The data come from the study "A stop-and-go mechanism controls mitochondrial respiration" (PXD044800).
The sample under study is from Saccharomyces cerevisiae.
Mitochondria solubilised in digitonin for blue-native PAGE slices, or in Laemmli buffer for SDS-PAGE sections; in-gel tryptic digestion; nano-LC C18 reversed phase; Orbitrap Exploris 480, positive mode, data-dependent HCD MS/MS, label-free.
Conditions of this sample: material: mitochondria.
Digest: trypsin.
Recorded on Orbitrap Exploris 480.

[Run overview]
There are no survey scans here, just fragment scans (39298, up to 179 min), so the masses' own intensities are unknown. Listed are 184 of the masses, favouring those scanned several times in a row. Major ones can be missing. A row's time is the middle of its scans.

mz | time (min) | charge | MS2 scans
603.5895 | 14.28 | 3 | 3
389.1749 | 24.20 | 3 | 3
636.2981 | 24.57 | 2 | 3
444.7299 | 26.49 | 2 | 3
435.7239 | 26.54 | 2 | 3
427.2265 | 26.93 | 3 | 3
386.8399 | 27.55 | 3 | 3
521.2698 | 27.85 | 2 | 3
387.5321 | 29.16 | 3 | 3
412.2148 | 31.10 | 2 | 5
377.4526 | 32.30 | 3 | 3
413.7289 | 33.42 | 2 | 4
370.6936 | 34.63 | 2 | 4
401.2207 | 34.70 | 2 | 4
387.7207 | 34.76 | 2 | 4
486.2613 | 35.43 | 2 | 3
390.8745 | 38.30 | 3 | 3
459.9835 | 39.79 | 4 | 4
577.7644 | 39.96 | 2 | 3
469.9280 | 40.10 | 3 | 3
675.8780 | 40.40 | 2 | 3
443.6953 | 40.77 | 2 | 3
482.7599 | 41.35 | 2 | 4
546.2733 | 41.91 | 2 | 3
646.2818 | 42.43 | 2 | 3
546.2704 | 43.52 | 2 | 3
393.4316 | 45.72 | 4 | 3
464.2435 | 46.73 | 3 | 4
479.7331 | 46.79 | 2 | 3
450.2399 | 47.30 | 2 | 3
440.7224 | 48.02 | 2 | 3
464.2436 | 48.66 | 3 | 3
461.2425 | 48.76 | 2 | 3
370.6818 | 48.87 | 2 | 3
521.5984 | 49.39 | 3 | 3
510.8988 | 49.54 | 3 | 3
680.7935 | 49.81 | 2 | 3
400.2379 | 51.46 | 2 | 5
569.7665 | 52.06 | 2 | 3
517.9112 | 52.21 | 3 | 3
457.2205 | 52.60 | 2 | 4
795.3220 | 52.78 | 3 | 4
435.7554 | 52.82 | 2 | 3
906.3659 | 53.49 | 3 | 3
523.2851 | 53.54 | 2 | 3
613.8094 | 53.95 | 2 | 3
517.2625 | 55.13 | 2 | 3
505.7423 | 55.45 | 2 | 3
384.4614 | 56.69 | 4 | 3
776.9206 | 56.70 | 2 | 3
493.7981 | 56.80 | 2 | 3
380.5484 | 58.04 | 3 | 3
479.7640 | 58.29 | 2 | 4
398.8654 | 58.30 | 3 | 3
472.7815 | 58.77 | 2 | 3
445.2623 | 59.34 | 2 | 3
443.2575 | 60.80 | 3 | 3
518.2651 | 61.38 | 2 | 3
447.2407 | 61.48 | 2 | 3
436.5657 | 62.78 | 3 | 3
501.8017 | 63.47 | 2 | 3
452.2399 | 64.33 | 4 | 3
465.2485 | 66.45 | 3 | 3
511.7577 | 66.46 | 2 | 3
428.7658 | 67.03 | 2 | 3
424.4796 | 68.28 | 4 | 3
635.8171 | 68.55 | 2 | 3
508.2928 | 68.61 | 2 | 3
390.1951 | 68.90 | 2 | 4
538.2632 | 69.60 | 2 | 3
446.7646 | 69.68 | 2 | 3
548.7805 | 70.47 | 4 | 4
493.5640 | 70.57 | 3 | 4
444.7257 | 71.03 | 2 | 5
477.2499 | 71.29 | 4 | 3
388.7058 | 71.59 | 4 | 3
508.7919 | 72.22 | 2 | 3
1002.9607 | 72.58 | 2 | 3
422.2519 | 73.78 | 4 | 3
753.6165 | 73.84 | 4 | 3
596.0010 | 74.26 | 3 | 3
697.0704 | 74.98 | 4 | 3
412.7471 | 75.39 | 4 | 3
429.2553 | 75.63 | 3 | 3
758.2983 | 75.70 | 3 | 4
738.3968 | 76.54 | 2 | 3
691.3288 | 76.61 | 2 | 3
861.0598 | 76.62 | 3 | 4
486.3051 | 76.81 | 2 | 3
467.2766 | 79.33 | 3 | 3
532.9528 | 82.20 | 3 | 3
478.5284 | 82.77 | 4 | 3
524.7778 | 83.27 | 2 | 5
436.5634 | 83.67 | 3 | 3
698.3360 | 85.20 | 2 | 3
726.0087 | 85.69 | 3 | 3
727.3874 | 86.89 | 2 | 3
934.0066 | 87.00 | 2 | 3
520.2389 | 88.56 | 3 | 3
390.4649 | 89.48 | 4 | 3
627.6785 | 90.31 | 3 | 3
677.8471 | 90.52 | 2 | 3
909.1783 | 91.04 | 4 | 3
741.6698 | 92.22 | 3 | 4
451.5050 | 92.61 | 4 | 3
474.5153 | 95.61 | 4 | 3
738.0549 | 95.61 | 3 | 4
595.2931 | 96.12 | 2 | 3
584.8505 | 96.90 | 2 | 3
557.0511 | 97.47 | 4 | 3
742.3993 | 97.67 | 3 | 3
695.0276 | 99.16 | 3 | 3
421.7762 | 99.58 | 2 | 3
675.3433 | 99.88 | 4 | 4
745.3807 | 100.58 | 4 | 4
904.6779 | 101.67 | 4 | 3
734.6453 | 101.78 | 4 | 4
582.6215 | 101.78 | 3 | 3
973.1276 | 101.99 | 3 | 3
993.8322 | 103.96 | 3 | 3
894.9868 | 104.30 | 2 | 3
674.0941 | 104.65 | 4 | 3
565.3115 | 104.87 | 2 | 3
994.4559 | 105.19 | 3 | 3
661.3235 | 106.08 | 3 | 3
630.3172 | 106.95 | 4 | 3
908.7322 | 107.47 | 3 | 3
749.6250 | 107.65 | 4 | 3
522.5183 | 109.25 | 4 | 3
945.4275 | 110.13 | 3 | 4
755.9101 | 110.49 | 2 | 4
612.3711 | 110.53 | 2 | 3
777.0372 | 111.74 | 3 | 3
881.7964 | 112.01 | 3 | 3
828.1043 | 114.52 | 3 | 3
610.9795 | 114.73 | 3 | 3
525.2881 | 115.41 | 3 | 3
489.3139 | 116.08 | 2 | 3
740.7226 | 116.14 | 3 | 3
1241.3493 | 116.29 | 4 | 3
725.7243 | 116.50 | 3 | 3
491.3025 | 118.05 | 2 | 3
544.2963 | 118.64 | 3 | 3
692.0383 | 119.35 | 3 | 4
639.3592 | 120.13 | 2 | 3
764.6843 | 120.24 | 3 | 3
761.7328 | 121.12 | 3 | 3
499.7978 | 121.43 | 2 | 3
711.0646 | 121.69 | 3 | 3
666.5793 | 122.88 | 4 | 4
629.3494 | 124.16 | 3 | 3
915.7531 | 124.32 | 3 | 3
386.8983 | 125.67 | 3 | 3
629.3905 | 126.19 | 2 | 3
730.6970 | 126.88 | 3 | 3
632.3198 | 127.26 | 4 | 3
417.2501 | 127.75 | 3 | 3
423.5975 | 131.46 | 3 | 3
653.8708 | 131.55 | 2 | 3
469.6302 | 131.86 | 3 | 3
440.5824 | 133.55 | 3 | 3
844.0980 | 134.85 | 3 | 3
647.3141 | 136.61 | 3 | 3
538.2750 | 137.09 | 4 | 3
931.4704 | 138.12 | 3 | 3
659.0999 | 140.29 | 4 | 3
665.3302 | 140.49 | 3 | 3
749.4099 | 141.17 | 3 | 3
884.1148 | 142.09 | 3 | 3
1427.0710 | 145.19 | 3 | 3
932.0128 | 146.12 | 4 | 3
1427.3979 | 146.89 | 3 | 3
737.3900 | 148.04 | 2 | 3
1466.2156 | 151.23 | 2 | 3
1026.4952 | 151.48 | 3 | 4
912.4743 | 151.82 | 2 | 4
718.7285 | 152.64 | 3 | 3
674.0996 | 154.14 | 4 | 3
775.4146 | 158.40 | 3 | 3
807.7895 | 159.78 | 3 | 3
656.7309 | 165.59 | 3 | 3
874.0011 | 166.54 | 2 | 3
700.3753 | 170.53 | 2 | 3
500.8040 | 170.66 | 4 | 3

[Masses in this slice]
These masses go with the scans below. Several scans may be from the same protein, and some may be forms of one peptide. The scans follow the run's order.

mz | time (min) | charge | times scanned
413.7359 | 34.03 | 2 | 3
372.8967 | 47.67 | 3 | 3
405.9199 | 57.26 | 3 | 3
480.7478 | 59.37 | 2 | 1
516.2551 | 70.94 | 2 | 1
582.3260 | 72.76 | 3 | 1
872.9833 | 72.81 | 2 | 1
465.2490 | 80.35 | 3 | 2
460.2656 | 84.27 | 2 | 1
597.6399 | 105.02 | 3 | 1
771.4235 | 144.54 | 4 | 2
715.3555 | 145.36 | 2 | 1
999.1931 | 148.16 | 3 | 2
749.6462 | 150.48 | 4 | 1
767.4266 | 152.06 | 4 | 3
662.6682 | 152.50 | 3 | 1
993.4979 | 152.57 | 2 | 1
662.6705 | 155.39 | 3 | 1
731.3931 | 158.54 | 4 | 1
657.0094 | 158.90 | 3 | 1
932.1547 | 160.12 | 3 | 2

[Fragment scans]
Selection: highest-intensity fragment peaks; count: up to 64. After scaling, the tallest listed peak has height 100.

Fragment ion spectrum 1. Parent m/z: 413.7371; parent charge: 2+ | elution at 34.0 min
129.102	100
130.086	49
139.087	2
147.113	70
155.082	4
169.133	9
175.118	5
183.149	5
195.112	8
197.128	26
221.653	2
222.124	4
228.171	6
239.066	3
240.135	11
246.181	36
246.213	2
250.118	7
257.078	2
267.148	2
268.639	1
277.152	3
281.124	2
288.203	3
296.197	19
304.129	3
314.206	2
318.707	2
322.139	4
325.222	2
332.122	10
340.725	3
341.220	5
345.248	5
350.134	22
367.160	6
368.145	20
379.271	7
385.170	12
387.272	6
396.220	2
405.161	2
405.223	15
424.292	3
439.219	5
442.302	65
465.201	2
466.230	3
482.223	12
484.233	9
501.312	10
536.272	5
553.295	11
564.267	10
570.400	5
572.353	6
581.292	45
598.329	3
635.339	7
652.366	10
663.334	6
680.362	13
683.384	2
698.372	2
Marked peaks: y1 +K 147.113 | y2 +V 246.181 | b5 581.292 | b6 +V 680.362 | y1-H2O 129.102 | y1-NH3 130.086 | y2-H2O 228.171 | y3-H2O 325.222 | b4-H2O 466.230 | b5-NH3 564.267 | b6-NH3 663.334 | a3 341.220 | a5 553.295 | a6 652.366 | parent-NH3^2 405.223
Candidate: (fo)-IINDPVK (good, 85%)
Source protein: Ribosome assembly protein RSM22, mitochondrial (RSM22, P36056)

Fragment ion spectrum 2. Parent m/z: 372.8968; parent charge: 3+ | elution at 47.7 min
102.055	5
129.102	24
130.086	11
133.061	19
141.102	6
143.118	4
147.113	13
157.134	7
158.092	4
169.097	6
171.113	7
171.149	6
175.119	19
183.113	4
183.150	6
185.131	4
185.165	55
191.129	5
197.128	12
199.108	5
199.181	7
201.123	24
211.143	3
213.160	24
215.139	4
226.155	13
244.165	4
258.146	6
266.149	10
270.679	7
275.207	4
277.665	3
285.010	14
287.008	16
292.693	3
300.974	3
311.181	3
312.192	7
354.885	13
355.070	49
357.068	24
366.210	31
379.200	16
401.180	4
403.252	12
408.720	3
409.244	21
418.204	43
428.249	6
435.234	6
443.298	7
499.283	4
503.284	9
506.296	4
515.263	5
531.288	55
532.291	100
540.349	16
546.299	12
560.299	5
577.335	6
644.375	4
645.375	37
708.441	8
Marked peaks: y1 +K 147.113 | y2 +K 275.207 | y4 +AP 443.298 | y5 +P 540.349 | y5^2 270.679 | y7 +PA 708.441 | y8^2 +P 403.252 | b2 +TP 199.108 | b3 +L 312.192 | b4 +P 409.244 | b5 +P 506.296 | b6 +A 577.335 | y1-H2O 129.102 | y1-NH3 130.086 | a2 171.113
Candidate: TPLPPAPAPKK (good, 90%)
Source protein: ADP,ATP carrier protein 2 (PET9, P18239)

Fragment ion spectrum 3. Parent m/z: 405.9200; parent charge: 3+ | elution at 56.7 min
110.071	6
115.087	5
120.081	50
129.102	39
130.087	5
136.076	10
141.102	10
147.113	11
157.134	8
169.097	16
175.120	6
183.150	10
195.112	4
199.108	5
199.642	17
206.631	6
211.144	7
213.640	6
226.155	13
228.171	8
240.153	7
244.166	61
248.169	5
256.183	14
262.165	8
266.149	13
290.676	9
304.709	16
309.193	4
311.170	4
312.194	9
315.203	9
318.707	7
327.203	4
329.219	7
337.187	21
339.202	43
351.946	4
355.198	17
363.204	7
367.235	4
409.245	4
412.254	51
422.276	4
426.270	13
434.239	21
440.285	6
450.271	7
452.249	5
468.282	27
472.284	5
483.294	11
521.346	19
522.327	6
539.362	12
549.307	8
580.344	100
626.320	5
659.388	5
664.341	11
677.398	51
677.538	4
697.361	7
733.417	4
Marked peaks: y1 +K 147.113 | y2 +P 244.166 | y3 +A 315.203 | y4 +P 412.254 | y4^2 206.631 | y5 +A 483.294 | y6 +P 580.344 | y6^2 290.676 | y7 +P 677.398 | y7^2 339.202 | b2 +VK 228.171 | b3 +T 329.219 | b4 +P 426.270 | b4^2 213.640 | b5 +L 539.362 | b6^2 +P 318.707 | b7^2 +P 367.235 | y1-H2O 129.102 | y1-NH3 130.087 | y2-H2O 226.155 | b2-NH3 211.144 | b3-NH3 312.194 | b4-NH3 409.245 | b5-H2O 521.346 | b5-NH3 522.327 | internal PA-CO 141.102 | internal PA 169.097 | internal PP 195.112 | internal TP 199.108 | internal PPA 266.149 | internal KTP-H2O 309.193 | internal KTP 327.203 | internal PAPA 337.187 | internal PPAP 363.204 | internal PPAPA 434.239 | internal KTPL 440.285
Candidate: VKTPLPPAPAPK (firm, 99%)
Source protein: ADP,ATP carrier protein 2 (PET9, P18239)

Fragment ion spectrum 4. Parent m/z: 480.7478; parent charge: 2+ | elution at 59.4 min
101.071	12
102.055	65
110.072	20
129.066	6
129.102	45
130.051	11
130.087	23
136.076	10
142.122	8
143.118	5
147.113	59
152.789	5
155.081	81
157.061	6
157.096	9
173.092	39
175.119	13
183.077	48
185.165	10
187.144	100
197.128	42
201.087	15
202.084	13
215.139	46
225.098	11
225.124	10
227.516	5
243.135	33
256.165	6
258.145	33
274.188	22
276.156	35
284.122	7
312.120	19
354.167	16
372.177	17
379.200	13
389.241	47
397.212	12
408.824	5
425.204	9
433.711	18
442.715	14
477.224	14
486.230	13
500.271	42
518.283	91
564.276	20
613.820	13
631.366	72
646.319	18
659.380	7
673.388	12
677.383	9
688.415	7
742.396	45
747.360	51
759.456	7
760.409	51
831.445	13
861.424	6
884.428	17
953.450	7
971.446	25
Marked peaks: y1 +K 147.113 | y2 +E 276.156 | y3 +L 389.241 | y4 +E 518.283 | y5 +I 631.366 | y6 +E 760.409 | y7 +A 831.445 | b2 +EA 201.087 | y1-H2O 129.102 | y1-NH3 130.087 | y2-H2O 258.145 | y4-H2O 500.271 | y6-H2O 742.396 | b2-H2O 183.077 | b3-H2O 312.120 | b4-H2O 425.204 | a1 102.055 | a2 173.092 | internal EI-CO 215.139 | internal EI-H2O 225.124 | internal EI 243.135 | internal EIE-H2O 354.167 | internal EIE 372.177
Candidate: EAEIELEK (firm, 99%)
Source protein: MIOREX complex component 2 (COQ11, Q05892)

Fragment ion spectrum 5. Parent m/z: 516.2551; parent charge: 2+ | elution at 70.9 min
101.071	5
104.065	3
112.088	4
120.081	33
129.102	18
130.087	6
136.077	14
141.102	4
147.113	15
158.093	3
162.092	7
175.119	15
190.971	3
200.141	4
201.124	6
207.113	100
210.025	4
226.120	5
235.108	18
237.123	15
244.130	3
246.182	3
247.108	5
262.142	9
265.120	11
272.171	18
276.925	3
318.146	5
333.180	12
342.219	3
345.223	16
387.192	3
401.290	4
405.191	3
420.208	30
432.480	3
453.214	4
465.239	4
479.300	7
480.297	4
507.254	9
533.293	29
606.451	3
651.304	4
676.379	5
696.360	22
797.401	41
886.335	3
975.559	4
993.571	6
Marked peaks: y1 +K 147.113 | y2 +D 262.142 | y3 +A 333.180 | y4 +S 420.208 | y5 +I 533.293 | y6 +Y 696.360 | y7 +T 797.401 | b2 +SF 235.108 | y1-H2O 129.102 | y1-NH3 130.087 | y2-H2O 244.130 | b3-H2O 318.146 | a2 207.113 | parent-H2O^2 507.254 | internal IS 201.124 | internal TY-CO 237.123 | internal TY-H2O 247.108 | internal TY 265.120 | imm. F 120.081 | imm. Y 136.077
Candidate: SFTYISADK (firm, 99%)
Source protein: MIOREX complex component 2 (COQ11, Q05892)

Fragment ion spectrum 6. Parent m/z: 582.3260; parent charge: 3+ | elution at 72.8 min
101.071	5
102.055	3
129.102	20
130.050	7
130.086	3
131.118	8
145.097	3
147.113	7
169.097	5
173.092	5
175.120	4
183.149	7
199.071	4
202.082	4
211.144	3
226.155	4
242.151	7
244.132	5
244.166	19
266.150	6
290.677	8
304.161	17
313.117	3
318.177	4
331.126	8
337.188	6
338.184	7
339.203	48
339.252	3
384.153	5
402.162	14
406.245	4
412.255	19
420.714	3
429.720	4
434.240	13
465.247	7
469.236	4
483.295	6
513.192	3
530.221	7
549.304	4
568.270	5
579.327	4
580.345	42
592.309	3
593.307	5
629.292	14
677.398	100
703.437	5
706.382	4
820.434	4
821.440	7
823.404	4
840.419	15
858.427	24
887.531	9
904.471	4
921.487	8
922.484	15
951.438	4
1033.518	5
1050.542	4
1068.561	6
Relative to scan 3, the neutral mass is about 529.22 Da heavier. The peaks in common include scan 3's y1, y2, y4, y5, y6, y6^2, y7 and y7^2. Moved by the same mass: scan 3's b3 to 858.427 (b8 here), b5 to 1068.561 (b10 here).
Marked peaks: y1 +K 147.113 | y2 +P 244.166 | y4 +PA 412.255 | y5 +A 483.295 | y5^2 242.151 | y6 +P 580.345 | y6^2 290.677 | y7 +P 677.398 | y7^2 339.203 | y9 +PL 887.531 | b1 +(ac)-S 130.050 | b3 +SN 331.126 | b4 +A 402.162 | b5 +Q 530.221 | b6 +V 629.292 | b8 +KT 858.427 | b8^2 429.720 | b10 +PL 1068.561 | y1-H2O 129.102 | y1-NH3 130.086 | y2-H2O 226.155 | b2-H2O 199.071 | b3-H2O 313.117 | b4-H2O 384.153 | b5-NH3 513.192 | b8-H2O 840.419 | b8-H2O^2 420.714 | b9-H2O^2 469.236 | a1 102.055 | internal PA 169.097 | internal PL-CO 183.149 | internal SN 202.082 | internal PL 211.144 | internal PPA 266.150 | internal PAPA 337.188 | internal PPAPA 434.240 | imm. Q 101.071
Candidate: (ac)-SSNAQVKTPLPPAPAPK (firm, 99%)
Source protein: ADP,ATP carrier protein 2 (PET9, P18239)

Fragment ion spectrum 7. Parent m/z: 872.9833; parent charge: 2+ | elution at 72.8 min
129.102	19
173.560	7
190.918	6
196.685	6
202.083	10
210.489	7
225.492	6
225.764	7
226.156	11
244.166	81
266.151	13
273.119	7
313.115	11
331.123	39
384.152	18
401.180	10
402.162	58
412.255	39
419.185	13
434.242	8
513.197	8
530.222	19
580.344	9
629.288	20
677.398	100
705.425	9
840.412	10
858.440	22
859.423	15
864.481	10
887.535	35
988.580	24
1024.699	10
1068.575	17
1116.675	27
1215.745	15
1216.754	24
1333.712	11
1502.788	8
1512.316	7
Same neutral mass as scan 6, in a different charge state and at about the same time. Shared peaks include that scan's b6, b8, b10, y2, y4, y6, y7 and y9.
Marked peaks: y2 +PK 244.166 | y4 +PA 412.255 | y6 +PA 580.344 | y7 +P 677.398 | y9 +PL 887.535 | y10 +T 988.580 | y11 +K 1116.675 | y12 +V 1215.745 | b3 +(ac)-SSN 331.123 | b4 +A 402.162 | b5 +Q 530.222 | b6 +V 629.288 | b8 +KT 858.440 | b10 +PL 1068.575 | b13 +PPA 1333.712 | y1-H2O 129.102 | y2-H2O 226.156 | b3-H2O 313.115 | b4-H2O 384.152 | b5-NH3 513.197 | b8-H2O 840.412 | internal SN 202.083 | internal PPA 266.151 | internal SNA 273.119 | internal SNAQ 401.180 | internal PPAPA 434.242
Candidate: (ac)-SSNAQVKTPLPPAPAPK (firm, 99%)
Source protein: ADP,ATP carrier protein 2 (PET9, P18239)

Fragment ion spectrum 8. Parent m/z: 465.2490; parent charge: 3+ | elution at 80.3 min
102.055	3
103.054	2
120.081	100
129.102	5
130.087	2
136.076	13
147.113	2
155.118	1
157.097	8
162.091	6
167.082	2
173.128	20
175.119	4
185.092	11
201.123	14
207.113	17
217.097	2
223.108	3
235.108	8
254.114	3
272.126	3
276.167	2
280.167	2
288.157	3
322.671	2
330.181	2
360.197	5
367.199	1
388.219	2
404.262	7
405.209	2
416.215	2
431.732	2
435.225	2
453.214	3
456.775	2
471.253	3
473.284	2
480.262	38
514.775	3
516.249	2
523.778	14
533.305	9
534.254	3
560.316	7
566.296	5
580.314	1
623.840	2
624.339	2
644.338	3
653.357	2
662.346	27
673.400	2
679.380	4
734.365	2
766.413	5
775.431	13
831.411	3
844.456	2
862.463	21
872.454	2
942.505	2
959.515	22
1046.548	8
Marked peaks: y1 +K 147.113 | y3 +TR 404.262 | y4 +E 533.305 | y5 +E 662.346 | y6 +I 775.431 | y6^2 388.219 | y7 +S 862.463 | y7^2 431.732 | y8 +P 959.515 | y8^2 480.262 | y9 +S 1046.548 | y9^2 523.778 | y10^2 +L 580.314 | y11^2 +S 623.840 | b2 +FS 235.108 | b4 +LS 435.225 | y1-H2O 129.102 | y1-NH3 130.087 | y5-H2O 644.338 | y5-H2O^2 322.671 | y7-H2O 844.456 | y8-H2O^2 471.253 | y9-H2O^2 514.775 | b2-H2O 217.097 | b3-H2O 330.181 | a2 207.113 | internal SP-CO 157.097 | internal SP-H2O 167.082 | internal SL-CO 173.128 | internal SP 185.092 | internal SL 201.123 | internal SPS-H2O 254.114 | internal SPS 272.126 | internal SLS 288.157 | imm. E 102.055 | imm. F 120.081 | y11^2+i 624.339
Candidate: FSLSPSIEETRK (firm, 99%)
Source protein: Altered inheritance of mitochondria protein 36, mitochondrial (AIM36, Q03798)

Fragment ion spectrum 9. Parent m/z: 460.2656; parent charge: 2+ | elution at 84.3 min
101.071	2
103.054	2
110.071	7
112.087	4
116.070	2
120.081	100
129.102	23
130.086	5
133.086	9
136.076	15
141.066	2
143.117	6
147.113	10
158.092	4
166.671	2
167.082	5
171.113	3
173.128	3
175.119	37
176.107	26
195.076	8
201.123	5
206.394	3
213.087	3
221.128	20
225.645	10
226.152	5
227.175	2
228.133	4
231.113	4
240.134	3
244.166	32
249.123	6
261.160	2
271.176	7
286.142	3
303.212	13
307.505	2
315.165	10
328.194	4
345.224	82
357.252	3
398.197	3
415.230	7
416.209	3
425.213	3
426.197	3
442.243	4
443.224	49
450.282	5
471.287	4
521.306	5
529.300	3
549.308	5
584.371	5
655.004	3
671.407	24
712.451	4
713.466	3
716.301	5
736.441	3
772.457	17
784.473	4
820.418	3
Marked peaks: y1 +K 147.113 | y2 +P 244.166 | y3 +L 357.252 | y4 +N 471.287 | y5 +L 584.371 | y6 +S 671.407 | y7 +T 772.457 | b2 +FT 249.123 | y1-H2O 129.102 | y1-NH3 130.086 | b2-H2O 231.113 | a2 221.128 | internal SLN 315.165 | imm. F 120.081
Candidate: FTSLNLPK (firm, 99%)
Source protein: Ribosome assembly protein RSM22, mitochondrial (RSM22, P36056)

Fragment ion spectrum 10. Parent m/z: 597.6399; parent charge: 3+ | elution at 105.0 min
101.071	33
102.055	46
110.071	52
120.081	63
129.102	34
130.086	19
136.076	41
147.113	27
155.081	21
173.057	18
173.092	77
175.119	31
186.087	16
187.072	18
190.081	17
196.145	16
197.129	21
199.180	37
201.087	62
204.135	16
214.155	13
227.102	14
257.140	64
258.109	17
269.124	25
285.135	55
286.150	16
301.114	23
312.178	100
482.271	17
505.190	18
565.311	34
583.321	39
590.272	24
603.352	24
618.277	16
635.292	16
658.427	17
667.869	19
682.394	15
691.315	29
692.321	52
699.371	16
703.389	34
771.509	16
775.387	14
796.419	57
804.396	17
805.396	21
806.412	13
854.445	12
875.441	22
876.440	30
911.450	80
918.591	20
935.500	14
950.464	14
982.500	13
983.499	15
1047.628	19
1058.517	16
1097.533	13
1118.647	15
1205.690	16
Marked peaks: y1 +K 147.113 | y2 +G 204.135 | y6 692.321 | y10^2 590.272 | y13^2 +TLR 775.387 | y1-H2O 129.102 | y1-NH3 130.086 | b8-NH3 935.500 | a1 101.071 | a2 214.155 | imm. E 102.055 | imm. F 120.081
Candidate: QITLRPENFPDEFGK (good, 90%)
Source protein: Ribosome assembly protein RSM22, mitochondrial (RSM22, P36056)

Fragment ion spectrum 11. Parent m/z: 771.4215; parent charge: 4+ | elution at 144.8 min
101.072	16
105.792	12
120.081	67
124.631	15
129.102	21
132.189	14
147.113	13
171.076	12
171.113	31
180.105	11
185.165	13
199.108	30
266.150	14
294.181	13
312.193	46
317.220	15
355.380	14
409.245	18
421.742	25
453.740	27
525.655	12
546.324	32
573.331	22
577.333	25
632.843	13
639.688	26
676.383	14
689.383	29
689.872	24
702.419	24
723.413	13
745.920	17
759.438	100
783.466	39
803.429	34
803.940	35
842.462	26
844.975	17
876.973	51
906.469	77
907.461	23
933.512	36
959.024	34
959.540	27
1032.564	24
Relative to scan 2, the neutral mass is about 1965.99 Da heavier. Recurring here: scan 2's b2, b3, b4, b6 and y1.
Marked peaks: y1 +K 147.113 | y3 +VA 317.220 | y6 +SAA 546.324 | y8 +GV 702.419 | y9 +G 759.438 | y10 +M(ox) 906.469 | y10^2 453.740 | b2 +TP 199.108 | b3 +L 312.193 | b4 +P 409.245 | b6 +PA 577.333 | b16^2 844.975 | b18^2 +ID 959.024 | b18^3 639.688 | b19^2 +F 1032.564 | y1-H2O 129.102 | y10-CH4SO^2 421.742 | b3-H2O 294.181 | a2 171.113 | internal PPA 266.150 | imm. F 120.081
Candidate: TPLPPAPAPKKESNFLIDFLM(ox)GGVSAAVAK (good, 90%)
Source protein: ADP,ATP carrier protein 2 (PET9, P18239)

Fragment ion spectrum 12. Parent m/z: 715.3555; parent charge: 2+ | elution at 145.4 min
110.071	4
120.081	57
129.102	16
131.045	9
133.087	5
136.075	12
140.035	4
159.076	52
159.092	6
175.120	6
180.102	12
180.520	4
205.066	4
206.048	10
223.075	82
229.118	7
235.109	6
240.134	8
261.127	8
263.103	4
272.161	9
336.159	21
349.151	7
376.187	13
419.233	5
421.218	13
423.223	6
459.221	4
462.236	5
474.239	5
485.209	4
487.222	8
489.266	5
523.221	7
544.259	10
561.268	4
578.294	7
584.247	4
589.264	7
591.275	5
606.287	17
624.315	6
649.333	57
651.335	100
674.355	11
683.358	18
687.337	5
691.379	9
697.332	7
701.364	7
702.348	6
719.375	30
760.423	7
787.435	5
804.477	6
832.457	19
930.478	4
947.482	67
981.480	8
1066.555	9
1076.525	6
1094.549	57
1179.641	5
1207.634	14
Marked peaks: y2 +M(ox)G 223.075 | y3 +L 336.159 | b4 459.221 | b5 +F 606.287 | b6 +L 719.375 | b7 +I 832.457 | b8 +D 947.482 | b8^2 474.239 | b9 +F 1094.549 | b10 +L 1207.634 | y2-CH4SO 159.076 | y2-H2O 205.066 | y3-CH4SO 272.161 | y7-CH4SO 760.423 | b2-H2O 240.134 | b5-NH3 589.264 | b6-H2O 701.364 | b6-NH3 702.348 | a5 578.294 | a6 691.379 | a9 1066.555 | a10 1179.641 | parent-CH4SO^2 683.358 | internal ID 229.118 | internal DF-CO 235.109 | internal LM(ox) 261.127 | internal DF 263.103 | internal SNF 349.151 | internal IDF 376.187 | internal SNFL 462.236 | internal DFLM(ox) 523.221 | imm. F 120.081
Candidate: KESNFLIDFLM(ox)G (firm, 99%)
Source protein: ADP,ATP carrier protein 2 (PET9, P18239)

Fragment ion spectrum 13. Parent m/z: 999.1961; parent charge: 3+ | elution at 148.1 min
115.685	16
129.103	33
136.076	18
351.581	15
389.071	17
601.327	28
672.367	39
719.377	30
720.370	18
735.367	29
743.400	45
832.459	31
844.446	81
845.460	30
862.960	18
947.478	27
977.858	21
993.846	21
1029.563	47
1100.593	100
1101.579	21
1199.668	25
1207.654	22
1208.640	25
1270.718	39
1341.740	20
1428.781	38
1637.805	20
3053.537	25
Compared with scan 12, this peptide measures about 1565.87 Da heavier. Recurring here: that scan's b6, b7 and b8.
Marked peaks: y5 601.327 | y6 +A 672.367 | y7 +A 743.400 | y8 +T 844.446 | y9 +K(cam) 1029.563 | y10 +A 1100.593 | y11 +V 1199.668 | y12 +A 1270.718 | y13 +A 1341.740 | y14 +S 1428.781 | b6 719.377 | b7 +I 832.459 | b8 +D 947.478 | b15-NH3 1637.805 | parent-CH4SO^3 977.858
Candidate: KESNFLIDFLM(ox)GGVSAAVAK(cam)TAASPIER (good, 90%)
Source protein: ADP,ATP carrier protein 2 (PET9, P18239)

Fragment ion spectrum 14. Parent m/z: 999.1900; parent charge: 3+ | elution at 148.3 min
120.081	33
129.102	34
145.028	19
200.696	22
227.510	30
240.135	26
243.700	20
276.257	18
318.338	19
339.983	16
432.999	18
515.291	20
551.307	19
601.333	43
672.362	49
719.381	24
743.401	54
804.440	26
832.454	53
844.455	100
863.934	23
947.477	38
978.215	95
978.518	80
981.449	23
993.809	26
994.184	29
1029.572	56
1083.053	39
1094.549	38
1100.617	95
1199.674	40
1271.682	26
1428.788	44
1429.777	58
Marked peaks: y5 601.333 | y6 +A 672.362 | y7 +A 743.401 | y8 +T 844.455 | y9 +K(cam) 1029.572 | y9^2 515.291 | y10 +A 1100.617 | y11 +V 1199.674 | y14 +SAA 1428.788 | b6 719.381 | b7 +I 832.454 | b8 +D 947.477 | b9 +F 1094.549 | b2-H2O 240.135 | imm. F 120.081
Candidate: KESNFLIDFLM(ox)GGVSAAVAK(cam)TAASPIER (tentative, 40%)
Source protein: ADP,ATP carrier protein 2 (PET9, P18239), if the peptide is right

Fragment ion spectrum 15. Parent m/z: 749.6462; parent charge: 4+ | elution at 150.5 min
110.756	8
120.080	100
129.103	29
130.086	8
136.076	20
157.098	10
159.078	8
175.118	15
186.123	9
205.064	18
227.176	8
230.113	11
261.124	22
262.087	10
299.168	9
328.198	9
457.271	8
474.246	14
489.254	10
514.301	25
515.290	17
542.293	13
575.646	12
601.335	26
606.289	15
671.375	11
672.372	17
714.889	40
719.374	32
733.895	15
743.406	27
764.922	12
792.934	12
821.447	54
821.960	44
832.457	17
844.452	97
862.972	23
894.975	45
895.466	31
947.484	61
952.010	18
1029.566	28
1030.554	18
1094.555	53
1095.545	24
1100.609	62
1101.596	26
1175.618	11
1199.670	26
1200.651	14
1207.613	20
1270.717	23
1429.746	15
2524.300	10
Same neutral mass as scan 13, at another charge, but 2 min later. Recurring here: that scan's y5, y6, y7, y8, y9, y10, y11 and y12.
Marked peaks: y1 +R 175.118 | y4 +PIE 514.301 | y5 +S 601.335 | y6 +A 672.372 | y7 +A 743.406 | y8 +T 844.452 | y9 +K(cam) 1029.566 | y9^2 515.290 | y10 +A 1100.609 | y11 +V 1199.670 | y12 +A 1270.717 | y13^2 +A 671.375 | y14^2 +S 714.889 | y16^2 +GV 792.934 | y17^2 +G 821.447 | y18^2 +M(ox) 894.975 | b4^2 230.113 | b5 +F 606.289 | b6 +L 719.374 | b7 +I 832.457 | b8 +D 947.484 | b8^2 474.246 | b9 +F 1094.555 | b10 +L 1207.613 | y10-NH3^2 542.293 | y18-CH4SO^2 862.972 | internal GV-CO 129.103 | internal GV 157.098 | internal SA 159.078 | internal M(ox)G 205.064 | internal LI 227.176 | internal M(ox)GG 262.087 | imm. F 120.080
Candidate: KESNFLIDFLM(ox)GGVSAAVAK(cam)TAASPIER (good, 90%)
Source protein: ADP,ATP carrier protein 2 (PET9, P18239)

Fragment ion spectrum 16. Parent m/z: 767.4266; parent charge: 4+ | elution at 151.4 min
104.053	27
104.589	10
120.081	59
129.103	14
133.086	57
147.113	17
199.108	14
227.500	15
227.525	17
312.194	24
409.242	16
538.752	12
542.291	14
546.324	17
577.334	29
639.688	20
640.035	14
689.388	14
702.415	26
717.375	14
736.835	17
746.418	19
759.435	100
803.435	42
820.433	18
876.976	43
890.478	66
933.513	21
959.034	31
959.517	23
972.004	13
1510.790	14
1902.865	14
Against scan 11, the neutral mass is about 15.98 Da lighter. Recurring here: scan 11's b4, b6, b18^2, b18^3, y1, y6, y8 and y9. Moved by the same mass: scan 11's y10 to 890.478.
Marked peaks: y1 +K 147.113 | y6 546.324 | y8 +GV 702.415 | y9 +G 759.435 | y10 +M 890.478 | y15^2 746.418 | y17^2 +NF 876.976 | b2 +TP 199.108 | b3 +L 312.194 | b4 +P 409.242 | b6 +PA 577.334 | b18^2 959.034 | b18^3 639.688 | y1-H2O 129.103 | imm. M 104.053 | imm. F 120.081
Candidate: TPLPPAPAPKKESNFLIDFLMGGVSAAVAK (good, 90%)
Source protein: ADP,ATP carrier protein 2 (PET9, P18239)

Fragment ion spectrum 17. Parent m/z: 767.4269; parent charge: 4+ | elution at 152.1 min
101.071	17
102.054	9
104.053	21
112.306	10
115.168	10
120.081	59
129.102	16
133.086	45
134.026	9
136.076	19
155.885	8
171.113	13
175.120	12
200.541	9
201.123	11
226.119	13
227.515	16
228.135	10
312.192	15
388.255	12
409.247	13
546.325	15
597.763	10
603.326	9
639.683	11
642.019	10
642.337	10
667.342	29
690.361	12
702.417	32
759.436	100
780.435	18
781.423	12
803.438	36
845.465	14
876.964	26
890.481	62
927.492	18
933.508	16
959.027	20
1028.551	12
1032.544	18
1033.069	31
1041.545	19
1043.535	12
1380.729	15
Same precursor as scan 16. Shared peaks include scan 16's b4, b18^2, b18^3, y6, y8, y9, y10 and y17^2.
Marked peaks: y4 388.255 | y6 +SA 546.325 | y8 +GV 702.417 | y9 +G 759.436 | y10 +M 890.481 | y17^2 876.964 | b3 +TPL 312.192 | b4 +P 409.247 | b18^2 959.027 | b18^3 639.683 | b19^2 +F 1032.544 | y1-H2O 129.102 | y2-NH3 201.123 | a2 171.113 | imm. E 102.054 | imm. M 104.053 | imm. F 120.081
Candidate: TPLPPAPAPKKESNFLIDFLMGGVSAAVAK (good, 90%)
Source protein: ADP,ATP carrier protein 2 (PET9, P18239)

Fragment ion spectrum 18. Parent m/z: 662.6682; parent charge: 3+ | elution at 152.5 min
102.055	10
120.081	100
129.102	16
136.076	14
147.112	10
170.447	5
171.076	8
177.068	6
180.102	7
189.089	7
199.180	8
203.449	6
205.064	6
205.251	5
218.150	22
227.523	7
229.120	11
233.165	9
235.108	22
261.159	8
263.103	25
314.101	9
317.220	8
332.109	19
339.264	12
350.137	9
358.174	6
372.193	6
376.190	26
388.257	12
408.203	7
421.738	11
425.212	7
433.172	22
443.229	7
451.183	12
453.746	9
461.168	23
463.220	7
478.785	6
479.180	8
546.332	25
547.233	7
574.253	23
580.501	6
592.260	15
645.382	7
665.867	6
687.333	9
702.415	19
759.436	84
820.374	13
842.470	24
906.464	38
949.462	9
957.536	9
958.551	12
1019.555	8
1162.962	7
Against scan 11, the neutral mass is about 1096.67 Da lighter. Recurring here: that scan's y1, y3, y6, y8, y9, y10 and y10^2.
Marked peaks: y1 +K 147.112 | y2 +A 218.150 | y3 +V 317.220 | y4 +A 388.257 | y6 +SA 546.332 | y7 +V 645.382 | y8 +G 702.415 | y9 +G 759.436 | y10 +M(ox) 906.464 | y10^2 453.746 | y11 +L 1019.555 | b3 +ESN(deam) 332.109 | b4 +F 479.180 | b5 +L 592.260 | b7 +ID 820.374 | y1-H2O 129.102 | y10-CH4SO 842.470 | y10-CH4SO^2 421.738 | b3-H2O 314.101 | b4-H2O 461.168 | b5-H2O 574.253 | b6-H2O 687.333 | a1 102.055 | a2 189.089 | a4 451.183 | internal M(ox)G-CO 177.068 | internal M(ox)G 205.064 | internal ID 229.120 | internal FL-CO 233.165 | internal N(deam)F-CO 235.108 | internal FL 261.159 | internal N(deam)F 263.103 | internal SN(deam)F 350.137 | internal N(deam)FL 376.190 | internal SN(deam)FL 463.220 | imm. F 120.081
Candidate: ESN(deam)FLIDFLM(ox)GGVSAAVAK (good, 95%)
Source protein: ADP,ATP carrier protein 2 (PET9, P18239)

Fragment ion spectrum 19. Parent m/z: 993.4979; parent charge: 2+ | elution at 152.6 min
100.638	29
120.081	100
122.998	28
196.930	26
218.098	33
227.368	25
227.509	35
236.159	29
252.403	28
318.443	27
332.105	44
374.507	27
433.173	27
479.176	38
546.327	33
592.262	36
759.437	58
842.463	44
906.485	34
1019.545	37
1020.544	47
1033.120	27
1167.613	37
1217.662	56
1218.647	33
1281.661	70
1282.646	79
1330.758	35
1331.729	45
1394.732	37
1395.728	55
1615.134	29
Same neutral mass as scan 18, in a different charge state and at about the same time. Shared peaks include scan 18's b3, b4, b5, y6, y9 and y11.
Marked peaks: y6 546.327 | y9 +GGV 759.437 | y10 +M(ox) 906.485 | y11 +L 1019.545 | y13 +DF 1281.661 | y14 +I 1394.732 | b3 +ESN(deam) 332.105 | b4 +F 479.176 | b5 +L 592.262 | imm. F 120.081 | y11+i 1020.544 | y14+i 1395.728
Candidate: ESN(deam)FLIDFLM(ox)GGVSAAVAK (good, 85%)
Source protein: ADP,ATP carrier protein 2 (PET9, P18239)

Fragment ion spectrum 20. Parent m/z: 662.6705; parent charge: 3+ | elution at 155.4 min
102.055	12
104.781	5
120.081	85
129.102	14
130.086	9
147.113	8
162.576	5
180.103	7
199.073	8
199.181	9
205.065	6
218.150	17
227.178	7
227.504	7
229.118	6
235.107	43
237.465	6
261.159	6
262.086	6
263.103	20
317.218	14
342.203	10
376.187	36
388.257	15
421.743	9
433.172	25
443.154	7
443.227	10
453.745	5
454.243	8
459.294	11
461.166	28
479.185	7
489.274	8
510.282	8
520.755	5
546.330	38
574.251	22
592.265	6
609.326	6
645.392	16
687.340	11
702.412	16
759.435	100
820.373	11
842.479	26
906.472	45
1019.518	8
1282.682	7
The same precursor as scan 18, but 3 min later. Shared peaks include that scan's y3, y4, y6, y7, y8, y9, y10 and y10^2.
Marked peaks: y1 +K 147.113 | y2 +A 218.150 | y3 +V 317.218 | y4 +A 388.257 | y5 +A 459.294 | y6 +S 546.330 | y7 +V 645.392 | y8 +G 702.412 | y9 +G 759.435 | y10 +M(ox) 906.472 | y10^2 453.745 | y11^2 +L 510.282 | b4 479.185 | b5 +L 592.265 | b7 +ID 820.373 | y1-H2O 129.102 | y1-NH3 130.086 | y10-CH4SO 842.479 | y10-CH4SO^2 421.743 | b2-H2O 199.073 | b4-H2O 461.166 | b5-H2O 574.251 | b6-H2O 687.340 | a1 102.055 | internal LI-CO 199.181 | internal M(ox)G 205.065 | internal LI 227.178 | internal ID 229.118 | internal N(deam)F-CO 235.107 | internal FL 261.159 | internal M(ox)GG 262.086 | internal N(deam)F 263.103 | internal LID 342.203 | internal N(deam)FL 376.187 | internal N(deam)FLI 489.274 | imm. F 120.081
Candidate: ESN(deam)FLIDFLM(ox)GGVSAAVAK (good, 95%)
Source protein: ADP,ATP carrier protein 2 (PET9, P18239)

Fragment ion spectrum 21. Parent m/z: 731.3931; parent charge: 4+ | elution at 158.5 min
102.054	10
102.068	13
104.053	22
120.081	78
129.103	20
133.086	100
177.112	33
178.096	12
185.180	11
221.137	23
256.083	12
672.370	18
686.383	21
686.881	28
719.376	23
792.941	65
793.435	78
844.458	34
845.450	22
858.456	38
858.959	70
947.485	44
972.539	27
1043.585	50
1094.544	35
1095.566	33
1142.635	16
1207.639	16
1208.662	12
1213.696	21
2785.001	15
Relative to scan 15, this peptide measures about 73.01 Da lighter. Shared peaks include that scan's b6, b8, b9, b10, y6 and y8. Moved by the same mass, divided by the ion's charge: scan 15's y18^2 to 858.456.
Marked peaks: y6 672.370 | y8 +TA 844.458 | y9 +K 972.539 | y10 +A 1043.585 | y11 +V 1142.635 | y12 +A 1213.696 | y14^2 +SA 686.383 | y17^2 +GGV 792.941 | y18^2 +M 858.456 | b6 719.376 | b8 +ID 947.485 | b9 +F 1094.544 | b10 +L 1207.639 | imm. E 102.054 | imm. M 104.053 | imm. F 120.081 | y14^2+i 686.881 | y18^2+i 858.959
Candidate: KESNFLIDFLMGGVSAAVAKTAASPIER (good, 90%)
Source protein: ADP,ATP carrier protein 2 (PET9, P18239)

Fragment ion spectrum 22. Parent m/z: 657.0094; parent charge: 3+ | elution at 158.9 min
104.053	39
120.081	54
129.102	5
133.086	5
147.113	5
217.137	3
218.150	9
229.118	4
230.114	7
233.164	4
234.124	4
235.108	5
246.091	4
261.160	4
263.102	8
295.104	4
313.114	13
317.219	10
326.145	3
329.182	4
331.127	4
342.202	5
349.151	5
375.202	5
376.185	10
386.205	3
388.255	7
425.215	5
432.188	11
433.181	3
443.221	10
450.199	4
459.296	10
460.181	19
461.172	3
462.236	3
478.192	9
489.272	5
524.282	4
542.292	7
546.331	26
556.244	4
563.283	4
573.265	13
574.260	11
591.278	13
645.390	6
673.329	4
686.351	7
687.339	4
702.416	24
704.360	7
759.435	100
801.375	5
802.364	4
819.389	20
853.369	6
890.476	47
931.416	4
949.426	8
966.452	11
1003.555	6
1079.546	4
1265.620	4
Compared with scan 16, this peptide measures about 1097.67 Da lighter. The peaks in common include scan 16's y1, y6, y8, y9 and y10.
Marked peaks: y1 +K 147.113 | y2 +A 218.150 | y3 +V 317.219 | y4 +A 388.255 | y5 +A 459.296 | y6 +S 546.331 | y7 +V 645.390 | y8 +G 702.416 | y9 +G 759.435 | y10 +M 890.476 | y11 +L 1003.555 | b3 +ESN 331.127 | b4 +F 478.192 | b5 +L 591.278 | b6 +I 704.360 | b7 +D 819.389 | b8 +F 966.452 | b9 +L 1079.546 | y1-H2O 129.102 | b3-H2O 313.114 | b4-H2O 460.181 | b4-NH3 461.172 | b5-H2O 573.265 | b6-H2O 686.351 | b6-NH3 687.339 | b7-H2O 801.375 | b7-NH3 802.364 | b8-NH3 949.426 | a4 450.199 | a5 563.283 | internal ID 229.118 | internal SAA 230.114 | internal FL-CO 233.164 | internal DF-CO 235.108 | internal MGG 246.091 | internal FL 261.160 | internal DF 263.102 | internal VSAA 329.182 | internal LID 342.202 | internal SNF 349.151 | internal NFL 375.202 | internal IDF 376.185 | internal SNFL 462.236 | internal FLID 489.272 | imm. M 104.053 | imm. F 120.081
Candidate: ESNFLIDFLMGGVSAAVAK (firm, 99%)
Source protein: ADP,ATP carrier protein 2 (PET9, P18239)

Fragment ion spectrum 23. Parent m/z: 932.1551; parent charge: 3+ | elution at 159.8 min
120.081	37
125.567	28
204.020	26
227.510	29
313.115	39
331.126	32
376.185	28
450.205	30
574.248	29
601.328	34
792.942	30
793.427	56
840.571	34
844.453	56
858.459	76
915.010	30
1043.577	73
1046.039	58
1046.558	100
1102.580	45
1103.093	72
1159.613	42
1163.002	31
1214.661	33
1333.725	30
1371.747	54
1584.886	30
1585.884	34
Relative to scan 21, this peptide measures about 128.10 Da lighter. The peaks in common include that scan's y8, y10, y17^2 and y18^2.
Marked peaks: y5 601.328 | y8 +TAA 844.453 | y10 +AK 1043.577 | y14 1371.747 | y17 +GGV 1584.886 | y17^2 792.942 | y18^2 +M 858.459 | y19^2 +L 915.010 | y21^2 +DF 1046.039 | y22^2 +I 1102.580 | b3 +ESN 331.126 | b3-H2O 313.115 | b5-NH3 574.248 | internal IDF 376.185 | imm. F 120.081 | y17+i 1585.884
Candidate: ESNFLIDFLMGGVSAAVAKTAASPIER (good, 90%)
Source protein: ADP,ATP carrier protein 2 (PET9, P18239)

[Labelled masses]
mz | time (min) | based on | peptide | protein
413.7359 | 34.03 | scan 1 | (fo)-IINDPVK | RSM22
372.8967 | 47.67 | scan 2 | TPLPPAPAPKK | PET9
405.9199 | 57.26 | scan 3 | VKTPLPPAPAPK | PET9
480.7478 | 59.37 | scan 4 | EAEIELEK | COQ11
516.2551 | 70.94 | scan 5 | SFTYISADK | COQ11
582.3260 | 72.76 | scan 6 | (ac)-SSNAQVKTPLPPAPAPK | PET9
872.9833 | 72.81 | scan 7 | (ac)-SSNAQVKTPLPPAPAPK | PET9
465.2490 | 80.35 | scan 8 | FSLSPSIEETRK | AIM36
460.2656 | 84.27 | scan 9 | FTSLNLPK | RSM22
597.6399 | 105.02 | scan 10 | QITLRPENFPDEFGK | RSM22
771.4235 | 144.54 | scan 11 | TPLPPAPAPKKESNFLIDFLM(ox)GGVSAAVAK | PET9
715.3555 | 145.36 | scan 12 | KESNFLIDFLM(ox)G | PET9
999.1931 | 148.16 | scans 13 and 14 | KESNFLIDFLM(ox)GGVSAAVAK(cam)TAASPIER | PET9
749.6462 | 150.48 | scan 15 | KESNFLIDFLM(ox)GGVSAAVAK(cam)TAASPIER | PET9
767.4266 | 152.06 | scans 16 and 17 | TPLPPAPAPKKESNFLIDFLMGGVSAAVAK | PET9
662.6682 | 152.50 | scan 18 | ESN(deam)FLIDFLM(ox)GGVSAAVAK | PET9
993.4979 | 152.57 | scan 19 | ESN(deam)FLIDFLM(ox)GGVSAAVAK | PET9
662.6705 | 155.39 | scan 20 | ESN(deam)FLIDFLM(ox)GGVSAAVAK | PET9
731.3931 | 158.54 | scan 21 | KESNFLIDFLMGGVSAAVAKTAASPIER | PET9
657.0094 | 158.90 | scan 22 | ESNFLIDFLMGGVSAAVAK | PET9
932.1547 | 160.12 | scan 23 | ESNFLIDFLMGGVSAAVAKTAASPIER | PET9

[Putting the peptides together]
- Scans 1, 9 and 10: 3 peptides of Ribosome assembly protein RSM22, mitochondrial (RSM22, P36056). These scans cover residues 19-26, 325-339 and 497-503 of its 628 residues.
- Scans 2, 3, 6, 7, 11, 12, 13, 15, 16, 17, 18, 19, 20, 21, 22 and 23: 8 peptides of ADP,ATP carrier protein 2 (PET9, P18239). These scans cover residues 2-46 of its 318 residues. Scan 14 may belong here too.
- Scans 4 and 5: 2 peptides of MIOREX complex component 2 (COQ11, Q05892). These scans cover residues 158-166 and 181-188 of its 277 residues.